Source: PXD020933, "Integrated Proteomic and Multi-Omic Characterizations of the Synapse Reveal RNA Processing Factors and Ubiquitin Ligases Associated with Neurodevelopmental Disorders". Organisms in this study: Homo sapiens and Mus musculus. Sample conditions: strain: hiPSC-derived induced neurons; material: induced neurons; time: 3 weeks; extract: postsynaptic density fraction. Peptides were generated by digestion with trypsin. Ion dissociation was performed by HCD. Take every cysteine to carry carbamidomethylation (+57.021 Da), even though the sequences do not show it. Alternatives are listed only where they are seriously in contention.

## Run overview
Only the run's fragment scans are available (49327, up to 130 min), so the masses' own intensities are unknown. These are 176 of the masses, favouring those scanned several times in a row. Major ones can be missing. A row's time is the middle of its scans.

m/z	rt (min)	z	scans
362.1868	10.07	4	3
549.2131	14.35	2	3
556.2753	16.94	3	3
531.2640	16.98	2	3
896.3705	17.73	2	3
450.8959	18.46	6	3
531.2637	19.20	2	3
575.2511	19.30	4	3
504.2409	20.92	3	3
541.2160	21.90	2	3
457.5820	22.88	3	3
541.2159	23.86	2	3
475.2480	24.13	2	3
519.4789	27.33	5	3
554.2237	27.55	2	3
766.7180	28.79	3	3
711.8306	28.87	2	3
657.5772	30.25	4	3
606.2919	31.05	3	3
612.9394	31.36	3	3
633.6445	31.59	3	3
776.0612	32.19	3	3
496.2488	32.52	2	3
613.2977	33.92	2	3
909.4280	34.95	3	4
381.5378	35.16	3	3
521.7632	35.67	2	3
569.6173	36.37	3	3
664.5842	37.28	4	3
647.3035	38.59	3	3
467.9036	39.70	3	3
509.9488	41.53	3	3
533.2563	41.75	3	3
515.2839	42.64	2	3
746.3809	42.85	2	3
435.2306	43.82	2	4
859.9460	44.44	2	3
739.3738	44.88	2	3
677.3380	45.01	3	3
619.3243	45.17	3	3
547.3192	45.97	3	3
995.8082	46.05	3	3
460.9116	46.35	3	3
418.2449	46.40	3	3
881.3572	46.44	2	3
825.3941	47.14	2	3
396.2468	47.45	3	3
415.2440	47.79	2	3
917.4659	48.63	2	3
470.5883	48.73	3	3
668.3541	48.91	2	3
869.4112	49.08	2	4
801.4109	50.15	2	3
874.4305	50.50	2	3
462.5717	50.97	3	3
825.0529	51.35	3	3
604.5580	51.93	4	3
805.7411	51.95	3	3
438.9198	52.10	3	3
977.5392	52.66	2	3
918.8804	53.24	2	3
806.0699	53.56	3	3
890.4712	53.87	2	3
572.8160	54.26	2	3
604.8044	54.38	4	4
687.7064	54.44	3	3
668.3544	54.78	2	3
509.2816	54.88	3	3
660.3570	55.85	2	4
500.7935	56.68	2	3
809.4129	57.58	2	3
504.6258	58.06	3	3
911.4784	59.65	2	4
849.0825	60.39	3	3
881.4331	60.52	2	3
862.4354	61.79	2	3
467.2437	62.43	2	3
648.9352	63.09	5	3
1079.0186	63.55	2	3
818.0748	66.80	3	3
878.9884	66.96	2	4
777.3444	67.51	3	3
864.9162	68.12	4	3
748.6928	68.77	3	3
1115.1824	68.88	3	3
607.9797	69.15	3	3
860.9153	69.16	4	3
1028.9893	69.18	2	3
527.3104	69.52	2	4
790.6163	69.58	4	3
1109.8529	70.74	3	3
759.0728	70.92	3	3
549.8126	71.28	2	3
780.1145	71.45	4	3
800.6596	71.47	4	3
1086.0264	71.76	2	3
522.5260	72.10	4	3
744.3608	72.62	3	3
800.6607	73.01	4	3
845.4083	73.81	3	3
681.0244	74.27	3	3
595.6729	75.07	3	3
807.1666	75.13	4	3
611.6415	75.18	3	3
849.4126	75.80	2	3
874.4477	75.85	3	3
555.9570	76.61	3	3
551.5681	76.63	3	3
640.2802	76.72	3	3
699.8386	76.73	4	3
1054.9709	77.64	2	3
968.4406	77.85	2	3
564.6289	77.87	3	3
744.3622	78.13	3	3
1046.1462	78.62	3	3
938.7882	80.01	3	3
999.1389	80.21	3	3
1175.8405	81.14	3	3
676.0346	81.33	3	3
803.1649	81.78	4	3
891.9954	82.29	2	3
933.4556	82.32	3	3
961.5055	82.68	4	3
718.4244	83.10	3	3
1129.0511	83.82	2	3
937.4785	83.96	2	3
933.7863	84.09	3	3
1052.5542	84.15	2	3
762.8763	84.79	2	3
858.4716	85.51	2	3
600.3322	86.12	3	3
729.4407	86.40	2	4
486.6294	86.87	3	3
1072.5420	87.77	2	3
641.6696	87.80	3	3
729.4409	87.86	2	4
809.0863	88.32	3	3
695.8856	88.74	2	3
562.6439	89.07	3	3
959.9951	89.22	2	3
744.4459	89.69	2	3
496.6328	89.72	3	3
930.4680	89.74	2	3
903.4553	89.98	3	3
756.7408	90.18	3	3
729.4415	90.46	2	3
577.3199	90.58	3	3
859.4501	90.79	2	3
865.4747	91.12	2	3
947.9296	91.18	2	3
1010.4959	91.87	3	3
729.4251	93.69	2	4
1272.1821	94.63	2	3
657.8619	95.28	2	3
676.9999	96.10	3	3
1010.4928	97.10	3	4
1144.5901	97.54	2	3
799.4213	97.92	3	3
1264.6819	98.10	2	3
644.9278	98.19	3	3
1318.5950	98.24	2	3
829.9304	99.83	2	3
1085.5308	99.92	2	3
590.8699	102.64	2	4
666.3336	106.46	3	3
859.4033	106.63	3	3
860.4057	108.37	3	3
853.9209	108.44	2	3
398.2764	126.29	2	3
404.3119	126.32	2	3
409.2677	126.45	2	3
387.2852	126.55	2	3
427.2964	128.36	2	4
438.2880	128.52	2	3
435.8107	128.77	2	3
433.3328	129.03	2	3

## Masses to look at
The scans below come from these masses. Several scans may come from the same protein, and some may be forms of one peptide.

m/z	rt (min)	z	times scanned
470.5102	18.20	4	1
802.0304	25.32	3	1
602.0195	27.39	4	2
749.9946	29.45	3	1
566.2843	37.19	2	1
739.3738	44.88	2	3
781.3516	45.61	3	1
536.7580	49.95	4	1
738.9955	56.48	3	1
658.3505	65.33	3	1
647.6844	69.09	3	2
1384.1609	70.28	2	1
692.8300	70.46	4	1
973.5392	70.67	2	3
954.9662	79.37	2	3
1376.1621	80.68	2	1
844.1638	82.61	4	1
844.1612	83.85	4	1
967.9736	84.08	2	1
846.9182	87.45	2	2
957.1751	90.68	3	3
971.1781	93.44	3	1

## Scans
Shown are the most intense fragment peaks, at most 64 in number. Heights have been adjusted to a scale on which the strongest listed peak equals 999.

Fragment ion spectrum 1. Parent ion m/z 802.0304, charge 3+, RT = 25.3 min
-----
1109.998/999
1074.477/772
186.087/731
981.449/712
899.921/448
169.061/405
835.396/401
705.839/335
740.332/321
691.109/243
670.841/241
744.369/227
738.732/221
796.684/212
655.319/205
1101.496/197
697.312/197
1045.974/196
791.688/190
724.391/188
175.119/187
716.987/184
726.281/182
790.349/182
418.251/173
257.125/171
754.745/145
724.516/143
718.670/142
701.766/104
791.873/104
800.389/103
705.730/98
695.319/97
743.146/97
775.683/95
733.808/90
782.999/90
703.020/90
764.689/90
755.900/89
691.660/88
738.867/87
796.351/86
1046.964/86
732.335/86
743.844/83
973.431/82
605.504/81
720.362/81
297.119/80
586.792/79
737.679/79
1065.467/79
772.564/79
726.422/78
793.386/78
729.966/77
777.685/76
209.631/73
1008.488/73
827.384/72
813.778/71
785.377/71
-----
Shortlist:
1. GQAGEYECVTHNGVNSAPDSRR: 0.99
Source protein: IgLON family member 5 (IGLON5, A6NGN9)
Matched peaks:
169.061: b2-NH3
175.119: y1
186.087: b2
209.631: y3^2+
257.125: b3
297.119: b4-NH3
418.251: y3
586.792: y11^2+
655.319: y12^2+
705.839: y13^2+
740.332: y20^3+
796.351: precursor-NH3^3+
796.684: precursor-NH3^3+ iso1
835.396: y15^2+
899.921: y16^2+
981.449: y17^2+
1045.974: y18^2+
1065.467: y19-H2O^2+
1074.477: y19^2+
1101.496: y20-NH3^2+
1109.998: y20^2+

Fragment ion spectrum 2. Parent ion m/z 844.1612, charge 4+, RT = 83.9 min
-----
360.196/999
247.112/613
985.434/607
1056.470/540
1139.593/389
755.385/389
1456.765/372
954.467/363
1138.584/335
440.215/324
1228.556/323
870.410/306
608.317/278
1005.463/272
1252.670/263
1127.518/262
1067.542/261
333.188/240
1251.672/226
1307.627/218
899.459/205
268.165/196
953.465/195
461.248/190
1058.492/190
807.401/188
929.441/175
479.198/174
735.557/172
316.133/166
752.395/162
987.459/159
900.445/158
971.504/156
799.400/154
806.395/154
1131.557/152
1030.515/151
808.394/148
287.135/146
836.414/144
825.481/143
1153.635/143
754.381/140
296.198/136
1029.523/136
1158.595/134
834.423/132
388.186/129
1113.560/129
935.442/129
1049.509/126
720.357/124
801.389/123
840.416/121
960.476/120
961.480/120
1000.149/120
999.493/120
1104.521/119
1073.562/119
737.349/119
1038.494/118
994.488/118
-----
Shortlist:
1. M(+15.99)VIPGGIDVNTYLQKPSQGMTAADDFFQGTR: 0.90
Source protein: Dihydropyrimidinase-related protein 1 (CRMP1, Q14194)
Matched peaks:
247.112: b2
268.165: internal IPG
287.135: internal QGT
296.198: b3-CH4SO
333.188: y3
360.196: b3
440.215: internal PGGID
461.248: y4
608.317: y5
755.385: y6
799.400: b8
807.401: y30^4+
870.410: y7
985.434: y8
994.488: b10-H2O
999.493: b19-NH3^2+
1049.509: y19^2+
1056.470: y9
1113.560: b11
1127.518: y10
1228.556: y11

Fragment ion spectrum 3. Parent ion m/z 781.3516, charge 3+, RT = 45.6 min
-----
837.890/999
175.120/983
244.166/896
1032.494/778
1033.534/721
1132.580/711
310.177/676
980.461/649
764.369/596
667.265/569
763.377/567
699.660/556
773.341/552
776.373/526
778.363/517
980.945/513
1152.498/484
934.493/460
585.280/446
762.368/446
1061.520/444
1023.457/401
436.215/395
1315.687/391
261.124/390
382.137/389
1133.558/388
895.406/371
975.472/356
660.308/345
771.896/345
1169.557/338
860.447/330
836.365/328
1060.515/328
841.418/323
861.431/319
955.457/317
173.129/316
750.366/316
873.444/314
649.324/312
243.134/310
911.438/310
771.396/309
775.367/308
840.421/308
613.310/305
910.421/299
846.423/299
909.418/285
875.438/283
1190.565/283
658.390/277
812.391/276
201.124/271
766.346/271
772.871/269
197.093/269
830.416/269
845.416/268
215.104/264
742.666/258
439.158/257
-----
Shortlist:
1. KVSQNCICSIENMENVSSSR: 0.90
Source protein: RUN domain-containing protein 3B (RUNDC3B, Q96NL0)
Matched peaks:
175.120: y1
436.215: y4
649.324: y6
660.308: b11^2+
775.367: precursor-H2O^3+
778.363: y7
830.416: b7
909.418: y8
910.421: y8 iso1
1023.457: y9
1152.498: y10
1190.565: b10

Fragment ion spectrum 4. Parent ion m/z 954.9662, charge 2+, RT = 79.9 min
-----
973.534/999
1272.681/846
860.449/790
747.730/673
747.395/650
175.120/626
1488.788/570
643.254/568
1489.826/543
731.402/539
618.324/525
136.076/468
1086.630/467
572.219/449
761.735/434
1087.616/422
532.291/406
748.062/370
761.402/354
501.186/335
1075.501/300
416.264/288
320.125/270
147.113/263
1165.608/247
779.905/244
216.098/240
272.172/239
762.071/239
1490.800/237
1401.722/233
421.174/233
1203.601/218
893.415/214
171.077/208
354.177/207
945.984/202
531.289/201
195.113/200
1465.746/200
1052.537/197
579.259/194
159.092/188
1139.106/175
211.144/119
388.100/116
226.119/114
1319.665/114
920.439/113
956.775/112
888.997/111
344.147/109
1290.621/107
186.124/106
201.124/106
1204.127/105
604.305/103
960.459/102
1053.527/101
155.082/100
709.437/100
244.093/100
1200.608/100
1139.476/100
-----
Shortlist:
1. DGFTSEGEILEISDIQR: 0.99
Source protein: IgLON family member 5 (IGLON5, A6NGN9)
Matched peaks:
175.120: y1
320.125: b3
416.264: y3
421.174: b4
531.289: y4
618.324: y5
731.402: y6
860.449: y7
973.534: y8
1086.630: y9
1272.681: y11
1401.722: y12

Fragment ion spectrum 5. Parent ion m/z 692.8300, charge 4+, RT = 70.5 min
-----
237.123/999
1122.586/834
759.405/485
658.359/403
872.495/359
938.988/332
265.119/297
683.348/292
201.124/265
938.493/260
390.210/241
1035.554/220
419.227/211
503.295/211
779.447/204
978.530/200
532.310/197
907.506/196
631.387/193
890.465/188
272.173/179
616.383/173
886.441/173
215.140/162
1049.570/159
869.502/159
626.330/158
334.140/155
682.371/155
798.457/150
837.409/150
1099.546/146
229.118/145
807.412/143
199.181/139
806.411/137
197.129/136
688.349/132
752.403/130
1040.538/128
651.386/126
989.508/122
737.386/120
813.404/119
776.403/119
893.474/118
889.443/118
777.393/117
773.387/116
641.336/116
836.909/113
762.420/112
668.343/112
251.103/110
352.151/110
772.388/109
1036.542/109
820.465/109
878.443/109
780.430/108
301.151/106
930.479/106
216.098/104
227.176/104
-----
Shortlist:
1. SAVEYNIFEGM(+15.99)ECHGSPLVVISQGK as its M+1 isotope: 0.35
2. SAVEYN(+0.98)IFEGM(+15.99)ECHGSPLVVISQGK: 0.15
The 1 Da shift has two readings: isotope or deamidation.
Source protein: Dihydropyrimidinase-related protein 1 (CRMP1, Q14194), if the peptide is right
Matched peaks (best match):
419.227: y4
532.310: y5
631.387: y6
682.371: y13-H2O^2+
688.349: precursor-NH3^4+
777.393: b7
837.409: y22^3+

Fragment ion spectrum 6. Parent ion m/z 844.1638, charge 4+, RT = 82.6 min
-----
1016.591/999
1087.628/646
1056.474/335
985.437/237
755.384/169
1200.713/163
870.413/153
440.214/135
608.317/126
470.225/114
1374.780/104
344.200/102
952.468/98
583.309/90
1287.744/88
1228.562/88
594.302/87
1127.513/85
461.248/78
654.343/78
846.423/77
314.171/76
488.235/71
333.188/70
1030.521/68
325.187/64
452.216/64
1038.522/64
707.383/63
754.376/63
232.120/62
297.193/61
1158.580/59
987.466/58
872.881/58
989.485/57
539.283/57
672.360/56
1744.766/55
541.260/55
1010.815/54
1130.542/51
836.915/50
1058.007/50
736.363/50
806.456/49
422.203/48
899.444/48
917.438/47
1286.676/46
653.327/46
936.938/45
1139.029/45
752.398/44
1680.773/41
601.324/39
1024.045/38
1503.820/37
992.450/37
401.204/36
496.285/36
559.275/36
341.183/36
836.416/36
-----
The same precursor as scan 2. A modification may sit on another residue here, which would move the fragments between the two sites. Recurring here: that scan's y4, y5, y6, y7, y8, y9, y10 and y11.
Shortlist:
1. MVIPGGIDVNTYLQKPSQGM(+15.99)TAADDFFQGTR: 0.90
Source protein: Dihydropyrimidinase-related protein 1 (CRMP1, Q14194)
Matched peaks:
325.187: internal IPGG
333.188: y3
344.200: b3
440.214: internal PGGID
461.248: y4
539.283: internal PGGIDV
608.317: y5
755.384: y6
870.413: y7
872.881: y16^2+
936.938: y17^2+
985.437: y8
992.450: y18-NH3^2+
1010.815: y28^3+
1056.474: y9
1127.513: y10
1139.029: y20^2+
1228.562: y11
1680.773: y16-CH4SO
1744.766: y16
Further peaks fit a co-eluting peptide: ALESSIAPIVIFASNR, 2+, precursor 844.48. Ions: b3 314.171, b4 401.204, b5 488.235, y5 594.302, b6 601.324, b7 672.360, y6 707.383, y7 806.456, y9 1016.591, y10 1087.628, y11 1200.713, y12 1287.744, y13 1374.780, y14 1503.820

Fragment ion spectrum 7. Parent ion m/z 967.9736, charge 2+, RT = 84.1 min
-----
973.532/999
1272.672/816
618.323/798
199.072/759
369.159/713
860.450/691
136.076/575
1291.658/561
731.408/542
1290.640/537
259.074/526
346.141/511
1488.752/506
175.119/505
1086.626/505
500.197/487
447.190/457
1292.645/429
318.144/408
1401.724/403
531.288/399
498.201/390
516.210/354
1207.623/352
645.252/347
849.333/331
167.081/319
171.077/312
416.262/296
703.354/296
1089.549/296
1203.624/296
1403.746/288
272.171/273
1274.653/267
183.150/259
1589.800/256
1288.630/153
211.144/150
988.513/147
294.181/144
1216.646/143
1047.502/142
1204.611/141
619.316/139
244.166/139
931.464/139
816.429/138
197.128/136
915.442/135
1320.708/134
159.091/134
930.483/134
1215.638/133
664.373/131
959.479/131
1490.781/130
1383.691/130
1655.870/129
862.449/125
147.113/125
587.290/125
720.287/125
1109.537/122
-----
Relative to scan 4, the neutral mass is about 26.01 Da heavier. Shared peaks include scan 4's y4, y5, y6, y7, y8, y9, y11 and y12. Shifted by that mass: that scan's b3 to 346.141, b4 to 447.190.
Shortlist:
1. (+26.02)-DGFTSEGEILEISDIQR: 0.90
Source protein: IgLON family member 5 (IGLON5, A6NGN9)
Matched peaks:
171.077: a2
175.119: y1
199.072: b2
318.144: a3
346.141: b3
416.262: y3
447.190: b4
516.210: b5-H2O
531.288: y4
618.323: y5
645.252: b6-H2O
720.287: b7
731.408: y6
849.333: b8
860.450: y7
973.532: y8
1086.626: y9
1272.672: y11
1383.691: y12-H2O
1401.724: y12
1488.752: y13
1589.800: y14

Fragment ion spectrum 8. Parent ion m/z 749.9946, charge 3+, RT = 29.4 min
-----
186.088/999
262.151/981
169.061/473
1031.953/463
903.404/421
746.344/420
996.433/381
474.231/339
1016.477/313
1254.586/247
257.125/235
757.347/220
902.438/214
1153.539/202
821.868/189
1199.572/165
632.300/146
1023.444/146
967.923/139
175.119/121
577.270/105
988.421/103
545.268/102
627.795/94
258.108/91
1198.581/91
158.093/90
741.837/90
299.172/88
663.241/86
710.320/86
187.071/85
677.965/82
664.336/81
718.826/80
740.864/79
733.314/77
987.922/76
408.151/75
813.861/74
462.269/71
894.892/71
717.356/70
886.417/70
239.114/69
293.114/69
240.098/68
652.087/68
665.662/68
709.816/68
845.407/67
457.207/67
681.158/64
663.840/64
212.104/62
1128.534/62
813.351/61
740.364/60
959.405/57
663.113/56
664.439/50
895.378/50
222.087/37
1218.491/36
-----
Compared with scan 1, this peptide measures about 156.11 Da lighter. The peaks in common include scan 1's b2, b3 and y1. Moved by the same mass, divided by the ion's charge: scan 1's y3 to 262.151 (y2 here), y12^2+ to 577.270 (y11^2+ here), y13^2+ to 627.795 (y12^2+ here), y15^2+ to 757.347 (y14^2+ here), y16^2+ to 821.868 (y15^2+ here).
Shortlist:
1. GQAGEYECVTHNGVNSAPDSR: 0.99
Source protein: IgLON family member 5 (IGLON5, A6NGN9)
Matched peaks:
158.093: a2
169.061: b2-NH3
175.119: y1
186.088: b2
187.071: internal GE
239.114: b3-H2O
240.098: b3-NH3
257.125: b3
258.108: internal AGE
262.151: y2
293.114: internal EY
457.207: y4-NH3
474.231: y4
545.268: y5
577.270: y11^2+
627.795: y12^2+
632.300: y6
746.344: y7
757.347: y14^2+
813.351: y15-NH3^2+
821.868: y15^2+
845.407: y8
894.892: y16-NH3^2+
902.438: y9
903.404: y16^2+
959.405: y17-NH3^2+
967.923: y17^2+
987.922: y18-NH3^2+
988.421: y18-NH3^2+ iso1
996.433: y18^2+
1016.477: y10
1023.444: y19-NH3^2+
1031.953: y19^2+
1153.539: y11
1254.586: y12

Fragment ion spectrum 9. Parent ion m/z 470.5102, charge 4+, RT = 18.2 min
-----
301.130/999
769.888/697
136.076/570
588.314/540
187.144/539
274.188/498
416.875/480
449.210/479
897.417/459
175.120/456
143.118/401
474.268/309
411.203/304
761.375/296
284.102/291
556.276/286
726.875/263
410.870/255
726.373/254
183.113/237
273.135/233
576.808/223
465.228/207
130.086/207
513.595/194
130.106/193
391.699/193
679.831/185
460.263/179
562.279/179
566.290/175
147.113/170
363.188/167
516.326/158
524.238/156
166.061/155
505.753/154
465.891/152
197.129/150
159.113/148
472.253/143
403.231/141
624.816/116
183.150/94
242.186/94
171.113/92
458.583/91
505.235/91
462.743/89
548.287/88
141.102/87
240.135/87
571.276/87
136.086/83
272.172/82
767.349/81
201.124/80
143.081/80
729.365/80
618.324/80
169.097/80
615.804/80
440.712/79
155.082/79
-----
Shortlist:
1. LKVSGNQHEELQNVRK: 0.90
Source protein: Atlastin-1 (ATL1, Q8WXF7)
Matched peaks:
130.086: y1-NH3
147.113: y1
242.186: b2
513.595: y13^3+
516.326: y4
576.808: y9^2+
618.324: b11^2+
726.373: y12^2+
726.875: y12^2+ iso1
761.375: y13-NH3^2+
769.888: y13^2+

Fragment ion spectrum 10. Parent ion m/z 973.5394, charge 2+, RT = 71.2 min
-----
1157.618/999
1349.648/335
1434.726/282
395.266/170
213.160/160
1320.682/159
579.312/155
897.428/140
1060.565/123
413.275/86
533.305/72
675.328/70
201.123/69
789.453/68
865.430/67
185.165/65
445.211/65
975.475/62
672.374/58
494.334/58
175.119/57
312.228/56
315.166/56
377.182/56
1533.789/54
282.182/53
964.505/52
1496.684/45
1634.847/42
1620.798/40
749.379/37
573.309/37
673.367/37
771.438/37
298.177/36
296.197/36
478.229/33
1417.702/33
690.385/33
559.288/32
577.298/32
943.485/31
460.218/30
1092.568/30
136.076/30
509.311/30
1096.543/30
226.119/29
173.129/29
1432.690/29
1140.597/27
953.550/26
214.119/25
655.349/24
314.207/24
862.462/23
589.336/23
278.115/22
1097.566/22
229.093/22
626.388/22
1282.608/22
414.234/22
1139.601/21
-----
Shortlist:
1. VLVTVNYPPTITDVTSAR: 0.99
Source protein: IgLON family member 5 (IGLON5, A6NGN9)
Matched peaks:
136.076: Imm-Y
173.129: internal VT-CO
175.119: y1
185.165: a2
201.123: internal VT
213.160: b2
214.119: internal VN
278.115: internal NY
296.197: internal LVT-H2O
312.228: b3
314.207: internal LVT
315.166: internal TVN
377.182: internal VNY
395.266: b4-H2O
413.275: b4
414.234: internal VTVN
478.229: internal TVNY
494.334: b5-H2O
533.305: y5
579.312: y11^2+
626.388: b6
749.379: y7
771.438: b7-H2O
789.453: b7
862.462: y8
1060.565: y10
1139.601: y11-H2O
1140.597: y11-NH3
1157.618: y11
1320.682: y12
1417.702: y13-NH3
1434.726: y13
1533.789: y14
1634.847: y15

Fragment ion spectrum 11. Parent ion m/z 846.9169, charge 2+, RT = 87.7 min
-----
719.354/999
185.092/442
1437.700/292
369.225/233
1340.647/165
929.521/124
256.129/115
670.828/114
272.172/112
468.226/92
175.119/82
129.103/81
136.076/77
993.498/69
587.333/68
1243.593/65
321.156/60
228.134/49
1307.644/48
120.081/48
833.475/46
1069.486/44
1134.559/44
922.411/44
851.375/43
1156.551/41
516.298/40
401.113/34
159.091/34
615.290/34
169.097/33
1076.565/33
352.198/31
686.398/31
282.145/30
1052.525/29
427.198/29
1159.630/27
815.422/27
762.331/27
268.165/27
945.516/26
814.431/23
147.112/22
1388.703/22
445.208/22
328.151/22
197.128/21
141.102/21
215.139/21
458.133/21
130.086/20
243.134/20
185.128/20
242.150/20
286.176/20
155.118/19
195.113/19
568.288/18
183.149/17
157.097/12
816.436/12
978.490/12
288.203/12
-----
Shortlist:
1. (+42.01)-AAAPPSYCFVAFPPR: 0.99
Source protein: Secernin-1 (SCRN1, Q12765)
Matched peaks:
120.081: Imm-F
136.076: Imm-Y
141.102: internal AP-CO
157.097: a2
169.097: internal AP
175.119: y1
185.092: b2
195.113: internal PP
228.134: a3
256.129: b3
272.172: y2
282.145: internal PPS
352.198: y3-NH3
369.225: y3
445.208: internal PPSY
516.298: y4
587.333: y5
670.828: y11^2+
686.398: y6
719.354: y12^2+
816.436: y7-NH3
833.475: y7
993.498: y8
1243.593: y10
1340.647: y11
1437.700: y12

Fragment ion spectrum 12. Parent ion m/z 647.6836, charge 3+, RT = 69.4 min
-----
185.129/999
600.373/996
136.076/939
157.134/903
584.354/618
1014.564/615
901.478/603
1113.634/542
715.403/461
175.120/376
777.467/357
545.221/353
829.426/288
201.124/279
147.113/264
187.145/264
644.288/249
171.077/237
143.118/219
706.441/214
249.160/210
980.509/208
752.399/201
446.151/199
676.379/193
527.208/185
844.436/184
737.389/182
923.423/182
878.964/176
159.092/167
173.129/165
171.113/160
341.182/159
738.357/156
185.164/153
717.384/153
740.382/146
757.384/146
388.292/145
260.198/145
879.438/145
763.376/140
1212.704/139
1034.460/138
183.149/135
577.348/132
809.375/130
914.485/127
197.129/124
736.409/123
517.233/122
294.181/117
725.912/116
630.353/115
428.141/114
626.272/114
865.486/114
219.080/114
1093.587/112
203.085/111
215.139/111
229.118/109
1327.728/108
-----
Shortlist:
1. IAVGSDADVVIWDPDKLK: 0.99
Source protein: Dihydropyrimidinase-related protein 1 (CRMP1, Q14194)
Matched peaks:
143.118: internal AV-CO
147.113: y1
157.134: a2
159.092: Imm-W
171.113: internal AV
185.129: b2
260.198: y2
341.182: internal PDK
388.292: y3
600.373: y5
715.403: y6
829.426: y15^2+
878.964: y16^2+
901.478: y7
914.485: y17^2+
1014.564: y8
1113.634: y9
1212.704: y10
1327.728: y11

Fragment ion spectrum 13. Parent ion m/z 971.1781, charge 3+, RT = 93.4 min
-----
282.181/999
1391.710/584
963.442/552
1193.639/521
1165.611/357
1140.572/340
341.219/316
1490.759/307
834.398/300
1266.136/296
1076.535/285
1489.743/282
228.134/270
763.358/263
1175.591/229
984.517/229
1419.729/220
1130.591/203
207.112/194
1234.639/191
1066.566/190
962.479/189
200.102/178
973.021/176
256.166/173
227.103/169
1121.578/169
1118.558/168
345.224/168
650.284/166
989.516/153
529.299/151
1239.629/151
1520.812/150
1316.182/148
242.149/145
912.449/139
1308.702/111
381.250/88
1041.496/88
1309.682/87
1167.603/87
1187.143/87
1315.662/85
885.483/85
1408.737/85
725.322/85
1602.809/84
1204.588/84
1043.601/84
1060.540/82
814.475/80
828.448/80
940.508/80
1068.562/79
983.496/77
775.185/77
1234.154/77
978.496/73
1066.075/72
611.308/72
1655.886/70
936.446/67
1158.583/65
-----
Shortlist:
1. (+26.02)-AALVGGTTM(+15.99)IIDHVVPEPGSSLLTSFEK: 0.35
Source protein: Dihydropyrimidinase-related protein 1 (CRMP1, Q14194), if the peptide is right
Matched peaks:
282.181: b3
341.219: internal ALVG
381.250: b4
611.308: y5
912.449: y17-H2O^2+
1068.562: y10
1158.583: y21^2+
1165.611: y11
1167.603: b12-H2O
1266.136: y24^2+
1309.682: b26-H2O^2+
1315.662: y25^2+
1391.710: y13
1490.759: y14
1520.812: b15

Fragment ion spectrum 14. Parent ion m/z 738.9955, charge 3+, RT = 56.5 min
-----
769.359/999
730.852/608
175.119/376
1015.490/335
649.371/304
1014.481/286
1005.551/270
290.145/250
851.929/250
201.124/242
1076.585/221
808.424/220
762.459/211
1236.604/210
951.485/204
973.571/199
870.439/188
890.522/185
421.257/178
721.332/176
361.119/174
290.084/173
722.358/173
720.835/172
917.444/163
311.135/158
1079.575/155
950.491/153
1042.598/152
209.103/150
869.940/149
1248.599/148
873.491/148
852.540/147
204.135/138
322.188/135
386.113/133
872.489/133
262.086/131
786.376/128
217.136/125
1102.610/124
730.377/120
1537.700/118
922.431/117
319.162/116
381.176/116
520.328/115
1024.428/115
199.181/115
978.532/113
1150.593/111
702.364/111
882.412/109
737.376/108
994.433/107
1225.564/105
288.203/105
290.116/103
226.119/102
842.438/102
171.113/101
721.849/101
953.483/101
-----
Shortlist:
1. CEAM(+15.99)AVPPADFQWYKDDR: 0.90
Source protein: IgLON family member 5 (IGLON5, A6NGN9)
Matched peaks:
175.119: y1
262.086: a2
290.084: b2
290.116: internal AM(+15.99)A
290.145: y2
361.119: b3
381.176: internal PPAD
720.835: y11^2+
721.332: y11^2+ iso1
769.359: y12^2+
882.412: y6
994.433: b10-CH4SO
1537.700: y12

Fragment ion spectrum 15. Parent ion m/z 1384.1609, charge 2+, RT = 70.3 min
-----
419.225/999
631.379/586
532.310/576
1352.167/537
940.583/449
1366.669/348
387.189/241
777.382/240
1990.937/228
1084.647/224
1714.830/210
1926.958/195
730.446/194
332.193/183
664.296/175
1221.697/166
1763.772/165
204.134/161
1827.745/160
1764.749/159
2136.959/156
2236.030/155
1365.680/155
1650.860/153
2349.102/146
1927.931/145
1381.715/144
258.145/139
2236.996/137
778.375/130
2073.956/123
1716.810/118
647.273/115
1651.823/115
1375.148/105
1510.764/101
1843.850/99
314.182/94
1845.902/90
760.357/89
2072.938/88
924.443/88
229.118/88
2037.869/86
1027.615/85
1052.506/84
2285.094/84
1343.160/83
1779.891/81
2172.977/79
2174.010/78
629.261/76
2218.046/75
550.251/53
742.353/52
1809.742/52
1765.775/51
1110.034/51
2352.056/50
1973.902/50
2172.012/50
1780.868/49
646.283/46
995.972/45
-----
Shortlist:
1. SAVEYNIFEGM(+15.99)ECHGSPLVVISQGK: 0.99
Source protein: Dihydropyrimidinase-related protein 1 (CRMP1, Q14194)
Matched peaks:
204.134: y2
229.118: internal VE
258.145: b3
314.182: y3-H2O
332.193: y3
387.189: b4
419.225: y4
532.310: y5
550.251: b5
631.379: y6
646.283: b6-H2O
647.273: b6-NH3
664.296: b6
730.446: y7
760.357: b7-NH3
777.382: b7
924.443: b8
940.583: y9
995.972: y18^2+
1027.615: y10
1052.506: y19^2+
1084.647: y11
1221.697: y12
1352.167: precursor-CH4SO^2+
1375.148: precursor-H2O^2+
1381.715: y13
1510.764: y14
1714.830: y16
1809.742: b16-H2O
1827.745: b16
1843.850: y17
1973.902: y18-NH3
1990.937: y18
2037.869: b18
2072.938: b19-CH4SO
2073.956: b19-CH4SO iso1
2136.959: b19
2172.012: b20-CH4SO
2218.046: y20
2236.030: b20
2285.094: b21-CH4SO
2349.102: b21

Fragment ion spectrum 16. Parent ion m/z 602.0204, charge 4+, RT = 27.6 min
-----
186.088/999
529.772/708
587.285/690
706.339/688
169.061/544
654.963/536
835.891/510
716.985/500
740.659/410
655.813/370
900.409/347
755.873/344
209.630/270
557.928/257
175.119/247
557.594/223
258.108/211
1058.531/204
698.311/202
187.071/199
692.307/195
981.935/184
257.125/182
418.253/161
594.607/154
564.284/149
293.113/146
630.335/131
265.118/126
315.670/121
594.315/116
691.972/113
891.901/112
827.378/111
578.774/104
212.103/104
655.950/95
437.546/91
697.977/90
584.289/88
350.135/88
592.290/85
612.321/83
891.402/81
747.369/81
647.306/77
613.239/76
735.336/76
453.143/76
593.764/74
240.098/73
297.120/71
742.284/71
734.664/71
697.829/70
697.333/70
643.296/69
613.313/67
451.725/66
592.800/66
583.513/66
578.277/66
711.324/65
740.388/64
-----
Relative to scan 1, the neutral mass is about 0.98 Da heavier. Shared peaks include that scan's b2, b3, y1, y3 and y3^2+. Shifted by that mass, divided by the ion's charge: scan 1's y11^2+ to 587.285, y12^2+ to 655.813, y13^2+ to 706.339, y15^2+ to 835.891, y16^2+ to 900.409.
Shortlist:
1. GQAGEYECVTHN(+0.98)GVNSAPDSRR: 0.99
Source protein: IgLON family member 5 (IGLON5, A6NGN9)
Matched peaks:
169.061: b2-NH3
175.119: y1
186.088: b2
187.071: internal GE
209.630: y3^2+
240.098: b3-NH3
257.125: b3
258.108: internal AGE
265.118: internal EY-CO
293.113: internal EY
297.120: b4-NH3
315.670: y5^2+
350.135: internal GEY
418.253: y3
437.546: y12^3+
451.725: y8^2+
453.143: internal YEC
529.772: y10^2+
557.594: y15^3+
557.928: y15^3+ iso1
578.277: y11-H2O^2+
578.774: y11-NH3^2+
587.285: y11^2+
612.321: y5-H2O
630.335: y5
647.306: y12-NH3^2+
654.963: y17^3+
655.813: y12^2+
697.333: y13-H2O^2+
697.829: y13-NH3^2+
697.977: y18^3+
698.311: y18^3+ iso1
706.339: y13^2+
716.985: y19^3+
740.659: y20^3+
755.873: y14^2+
827.378: y15-NH3^2+
835.891: y15^2+
891.402: y16-H2O^2+
891.901: y16-NH3^2+
900.409: y16^2+
981.935: y17^2+
1058.531: y10

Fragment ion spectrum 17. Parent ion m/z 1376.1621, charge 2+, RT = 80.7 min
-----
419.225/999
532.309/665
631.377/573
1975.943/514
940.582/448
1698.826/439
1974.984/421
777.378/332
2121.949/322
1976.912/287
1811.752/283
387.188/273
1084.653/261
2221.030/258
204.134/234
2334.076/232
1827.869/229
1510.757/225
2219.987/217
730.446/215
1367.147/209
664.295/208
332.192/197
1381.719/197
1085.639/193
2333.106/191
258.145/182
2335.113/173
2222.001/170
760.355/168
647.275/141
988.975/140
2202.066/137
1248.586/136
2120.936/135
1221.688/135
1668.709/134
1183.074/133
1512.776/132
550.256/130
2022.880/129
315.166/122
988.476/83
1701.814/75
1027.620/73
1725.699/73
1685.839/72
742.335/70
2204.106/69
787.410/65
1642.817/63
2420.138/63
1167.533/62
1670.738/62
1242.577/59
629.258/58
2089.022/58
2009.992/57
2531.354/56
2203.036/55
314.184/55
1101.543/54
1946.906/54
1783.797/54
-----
Relative to scan 15, the neutral mass is about 16.00 Da lighter. The peaks in common include scan 15's y6, y7, y9, y10, y11, y12, y13 and y14. Moved by the same mass: that scan's b16 to 1811.752, b19 to 2120.936, b20 to 2219.987, b21 to 2333.106, y16 to 1698.826.
Shortlist:
1. SAVEYNIFEGMECHGSPLVVISQGK: 0.99
Source protein: Dihydropyrimidinase-related protein 1 (CRMP1, Q14194)
Matched peaks:
204.134: y2
258.145: b3
314.184: y3-H2O
315.166: y3-NH3
332.192: y3
387.188: b4
419.225: y4
532.309: y5
550.256: b5
631.377: y6
647.275: b6-NH3
664.295: b6
730.446: y7
760.355: b7-NH3
777.378: b7
940.582: y9
1027.620: y10
1084.653: y11
1101.543: y20^2+
1183.074: y21^2+
1221.688: y12
1367.147: precursor-H2O^2+
1381.719: y13
1510.757: y14
1698.826: y16
1811.752: b16
1827.869: y17
2120.936: b19
2121.949: b19 iso1
2202.066: y20
2219.987: b20
2333.106: b21
2420.138: b22

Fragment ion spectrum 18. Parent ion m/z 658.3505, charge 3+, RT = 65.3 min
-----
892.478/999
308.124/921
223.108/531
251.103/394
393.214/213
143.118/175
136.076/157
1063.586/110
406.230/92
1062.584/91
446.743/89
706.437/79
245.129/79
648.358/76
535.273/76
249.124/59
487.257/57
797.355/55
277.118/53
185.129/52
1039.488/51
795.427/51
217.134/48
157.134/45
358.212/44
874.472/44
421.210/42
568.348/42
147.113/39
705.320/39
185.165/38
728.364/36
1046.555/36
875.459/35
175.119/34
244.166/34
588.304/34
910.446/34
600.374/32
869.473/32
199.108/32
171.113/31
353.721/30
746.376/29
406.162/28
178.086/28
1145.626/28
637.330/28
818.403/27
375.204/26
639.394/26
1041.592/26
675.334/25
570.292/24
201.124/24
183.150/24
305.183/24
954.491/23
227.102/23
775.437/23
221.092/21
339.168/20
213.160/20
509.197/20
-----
Shortlist:
1. IAVGSDADVVIW(+31.99)DPDKLK: 0.35
Source protein: Dihydropyrimidinase-related protein 1 (CRMP1, Q14194), if the peptide is right
Matched peaks:
147.113: y1
157.134: a2
185.129: b2
600.374: y5
1046.555: y8
1145.626: y9

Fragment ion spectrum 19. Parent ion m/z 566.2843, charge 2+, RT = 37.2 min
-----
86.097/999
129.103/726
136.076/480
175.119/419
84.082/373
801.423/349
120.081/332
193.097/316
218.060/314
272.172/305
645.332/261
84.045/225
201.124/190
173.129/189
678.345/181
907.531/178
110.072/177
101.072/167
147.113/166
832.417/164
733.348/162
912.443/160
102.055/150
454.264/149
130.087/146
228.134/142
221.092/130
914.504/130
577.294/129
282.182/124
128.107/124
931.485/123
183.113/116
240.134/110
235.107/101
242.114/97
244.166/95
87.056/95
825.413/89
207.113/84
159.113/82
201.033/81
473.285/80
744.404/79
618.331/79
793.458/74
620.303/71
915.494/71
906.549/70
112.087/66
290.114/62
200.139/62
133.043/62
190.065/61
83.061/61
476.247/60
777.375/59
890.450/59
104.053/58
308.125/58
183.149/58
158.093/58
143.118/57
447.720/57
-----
Shortlist:
1. GCLGVGDNALR: 0.99
Source protein: F-box/LRR-repeat protein 20 (FBXL20, Q96IG2)
Matched peaks:
86.097: Imm-L/I
87.056: Imm-N
112.087: Imm-R-NH3
133.043: Imm-C(cam)
158.093: y1-NH3
175.119: y1
190.065: a2
218.060: b2
473.285: y4
645.332: y6
744.404: y7
801.423: y8
914.504: y9
Further peaks fit a co-eluting peptide: GYSFTTTAER, 2+, precursor 566.77. Ions: b2 221.092, b3 308.125, y4 476.247, y5 577.294, y6 678.345, y7 825.413, y8 912.443

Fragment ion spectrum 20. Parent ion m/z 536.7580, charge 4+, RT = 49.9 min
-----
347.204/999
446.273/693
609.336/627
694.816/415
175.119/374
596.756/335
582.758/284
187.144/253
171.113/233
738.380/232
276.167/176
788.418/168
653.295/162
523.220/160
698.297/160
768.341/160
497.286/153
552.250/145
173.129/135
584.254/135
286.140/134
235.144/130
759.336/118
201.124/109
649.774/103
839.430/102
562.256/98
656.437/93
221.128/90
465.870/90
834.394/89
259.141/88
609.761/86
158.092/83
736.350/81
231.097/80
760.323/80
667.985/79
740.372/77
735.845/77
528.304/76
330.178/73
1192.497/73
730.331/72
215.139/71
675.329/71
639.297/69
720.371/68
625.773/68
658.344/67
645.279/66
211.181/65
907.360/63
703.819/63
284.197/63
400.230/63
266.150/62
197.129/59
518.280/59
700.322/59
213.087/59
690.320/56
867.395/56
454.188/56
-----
Shortlist:
1. VADPDHDHTGFLTEYVATR: 0.99
Source protein: Mitogen-activated protein kinase 1 (MAPK1, P28482)
Matched peaks:
158.092: y1-NH3
171.113: b2
175.119: y1
187.144: internal LT-CO
197.129: internal LT-H2O
213.087: internal DP
215.139: internal LT
231.097: internal TE
259.141: y2-NH3
276.167: y2
286.140: b3
330.178: y3-NH3
347.204: y3
446.273: y4
523.220: b10^2+
596.756: b11^2+
609.336: y5
653.295: b12^2+
694.816: b13-H2O^2+
703.819: b13^2+
720.371: y6-H2O
738.380: y6
759.336: b14-H2O^2+
768.341: b14^2+
839.430: y7
1192.497: b11

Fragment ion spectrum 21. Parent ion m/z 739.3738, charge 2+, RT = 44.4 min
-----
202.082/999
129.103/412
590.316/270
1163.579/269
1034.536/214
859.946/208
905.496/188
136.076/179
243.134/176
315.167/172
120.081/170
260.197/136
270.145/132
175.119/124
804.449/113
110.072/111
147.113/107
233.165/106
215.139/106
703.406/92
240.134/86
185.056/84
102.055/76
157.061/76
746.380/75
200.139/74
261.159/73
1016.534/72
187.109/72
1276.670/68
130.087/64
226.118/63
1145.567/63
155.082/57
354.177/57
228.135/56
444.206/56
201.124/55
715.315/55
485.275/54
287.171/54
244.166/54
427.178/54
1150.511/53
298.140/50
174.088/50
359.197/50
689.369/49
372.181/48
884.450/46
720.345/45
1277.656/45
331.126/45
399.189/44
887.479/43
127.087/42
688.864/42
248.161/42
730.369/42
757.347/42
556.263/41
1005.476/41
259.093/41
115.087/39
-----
Shortlist:
1. NTVM(+15.99)GRVLEEASR: 0.80
Source protein: Isoform 3 of Glycosyltransferase 1 domain-containing protein 1 (GLT1D1, Q96MS3-3), if the peptide is right
Matched peaks:
102.055: Imm-E
175.119: y1
287.171: a3
298.140: b3-NH3
315.167: b3
730.369: precursor-H2O^2+
887.479: b8
1145.567: b10
1163.579: y10

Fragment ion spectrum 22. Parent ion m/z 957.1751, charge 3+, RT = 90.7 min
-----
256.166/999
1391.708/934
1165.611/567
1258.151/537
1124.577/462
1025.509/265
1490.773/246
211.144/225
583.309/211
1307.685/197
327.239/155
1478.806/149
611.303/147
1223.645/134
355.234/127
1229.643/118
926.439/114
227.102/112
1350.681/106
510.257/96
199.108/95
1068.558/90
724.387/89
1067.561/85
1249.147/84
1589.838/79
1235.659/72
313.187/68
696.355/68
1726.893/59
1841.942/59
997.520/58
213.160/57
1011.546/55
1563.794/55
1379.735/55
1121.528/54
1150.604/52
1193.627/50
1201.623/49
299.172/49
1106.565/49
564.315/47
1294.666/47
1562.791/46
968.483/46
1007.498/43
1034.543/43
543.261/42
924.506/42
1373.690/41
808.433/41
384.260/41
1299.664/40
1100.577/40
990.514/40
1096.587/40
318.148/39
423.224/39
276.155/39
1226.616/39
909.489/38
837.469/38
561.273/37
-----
Shortlist:
1. AALVGGTTMIIDHVVPEPGSSLLTSFEK: 0.99
Source protein: Dihydropyrimidinase-related protein 1 (CRMP1, Q14194)
Matched peaks:
199.108: internal PE-CO
213.160: internal LV
227.102: internal PE
256.166: b3
276.155: y2
327.239: a4
355.234: b4
423.224: y3
510.257: y4
583.309: y11^2+
611.303: y5
696.355: y13^2+
724.387: y6
837.469: y7
924.506: y8
1011.546: y9
1034.543: y19^2+
1068.558: y10
1150.604: y21^2+
1165.611: y11
1229.643: y23^2+
1249.147: y24-H2O^2+
1258.151: y24^2+
1294.666: y12
1307.685: y25^2+
1373.690: y13-H2O
1379.735: b14
1391.708: y13
1478.806: b15
1490.773: y14
1589.838: y15
1726.893: y16
1841.942: y17

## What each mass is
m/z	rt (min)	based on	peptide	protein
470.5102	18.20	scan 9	LKVSGNQHEELQNVRK	ATL1
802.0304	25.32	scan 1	GQAGEYECVTHNGVNSAPDSRR	IGLON5
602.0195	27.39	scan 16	GQAGEYECVTHN(+0.98)GVNSAPDSRR	IGLON5
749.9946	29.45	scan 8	GQAGEYECVTHNGVNSAPDSR	IGLON5
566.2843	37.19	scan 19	GCLGVGDNALR	FBXL20
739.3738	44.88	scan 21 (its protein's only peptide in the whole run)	NTVM(+15.99)GRVLEEASR (uncertain)	GLT1D1, if the peptide is right (rests on one peptide)
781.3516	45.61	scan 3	KVSQNCICSIENMENVSSSR	RUNDC3B
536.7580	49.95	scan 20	VADPDHDHTGFLTEYVATR	MAPK1
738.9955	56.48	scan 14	CEAM(+15.99)AVPPADFQWYKDDR	IGLON5
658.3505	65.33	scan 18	IAVGSDADVVIW(+31.99)DPDKLK (only a guess)	CRMP1, if the peptide is right
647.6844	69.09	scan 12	IAVGSDADVVIWDPDKLK	CRMP1
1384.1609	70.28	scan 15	SAVEYNIFEGM(+15.99)ECHGSPLVVISQGK	CRMP1
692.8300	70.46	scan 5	SAVEYNIFEGM(+15.99)ECHGSPLVVISQGK as its M+1 isotope (only a guess)	CRMP1, if the peptide is right
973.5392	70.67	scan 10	VLVTVNYPPTITDVTSAR	IGLON5
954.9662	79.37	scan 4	DGFTSEGEILEISDIQR	IGLON5
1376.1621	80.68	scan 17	SAVEYNIFEGMECHGSPLVVISQGK	CRMP1
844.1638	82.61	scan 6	MVIPGGIDVNTYLQKPSQGM(+15.99)TAADDFFQGTR	CRMP1
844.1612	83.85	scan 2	M(+15.99)VIPGGIDVNTYLQKPSQGMTAADDFFQGTR	CRMP1
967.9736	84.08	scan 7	(+26.02)-DGFTSEGEILEISDIQR	IGLON5
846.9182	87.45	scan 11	(+42.01)-AAAPPSYCFVAFPPR	SCRN1
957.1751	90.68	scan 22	AALVGGTTMIIDHVVPEPGSSLLTSFEK	CRMP1
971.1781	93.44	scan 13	(+26.02)-AALVGGTTM(+15.99)IIDHVVPEPGSSLLTSFEK (only a guess)	CRMP1, if the peptide is right

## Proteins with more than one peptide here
- Scans 1, 4, 7, 8, 10, 14 and 16: 5 peptides of IgLON family member 5 (IGLON5, A6NGN9). These scans cover residues 171-227 and 238-255 of its 336 residues.
- Scans 2, 6, 12, 15, 17 and 22: 4 peptides of Dihydropyrimidinase-related protein 1 (CRMP1, Q14194). These scans cover residues 64-122, 401-418 and 427-451 of its 572 residues. Scans 5, 13 and 18 may belong here too.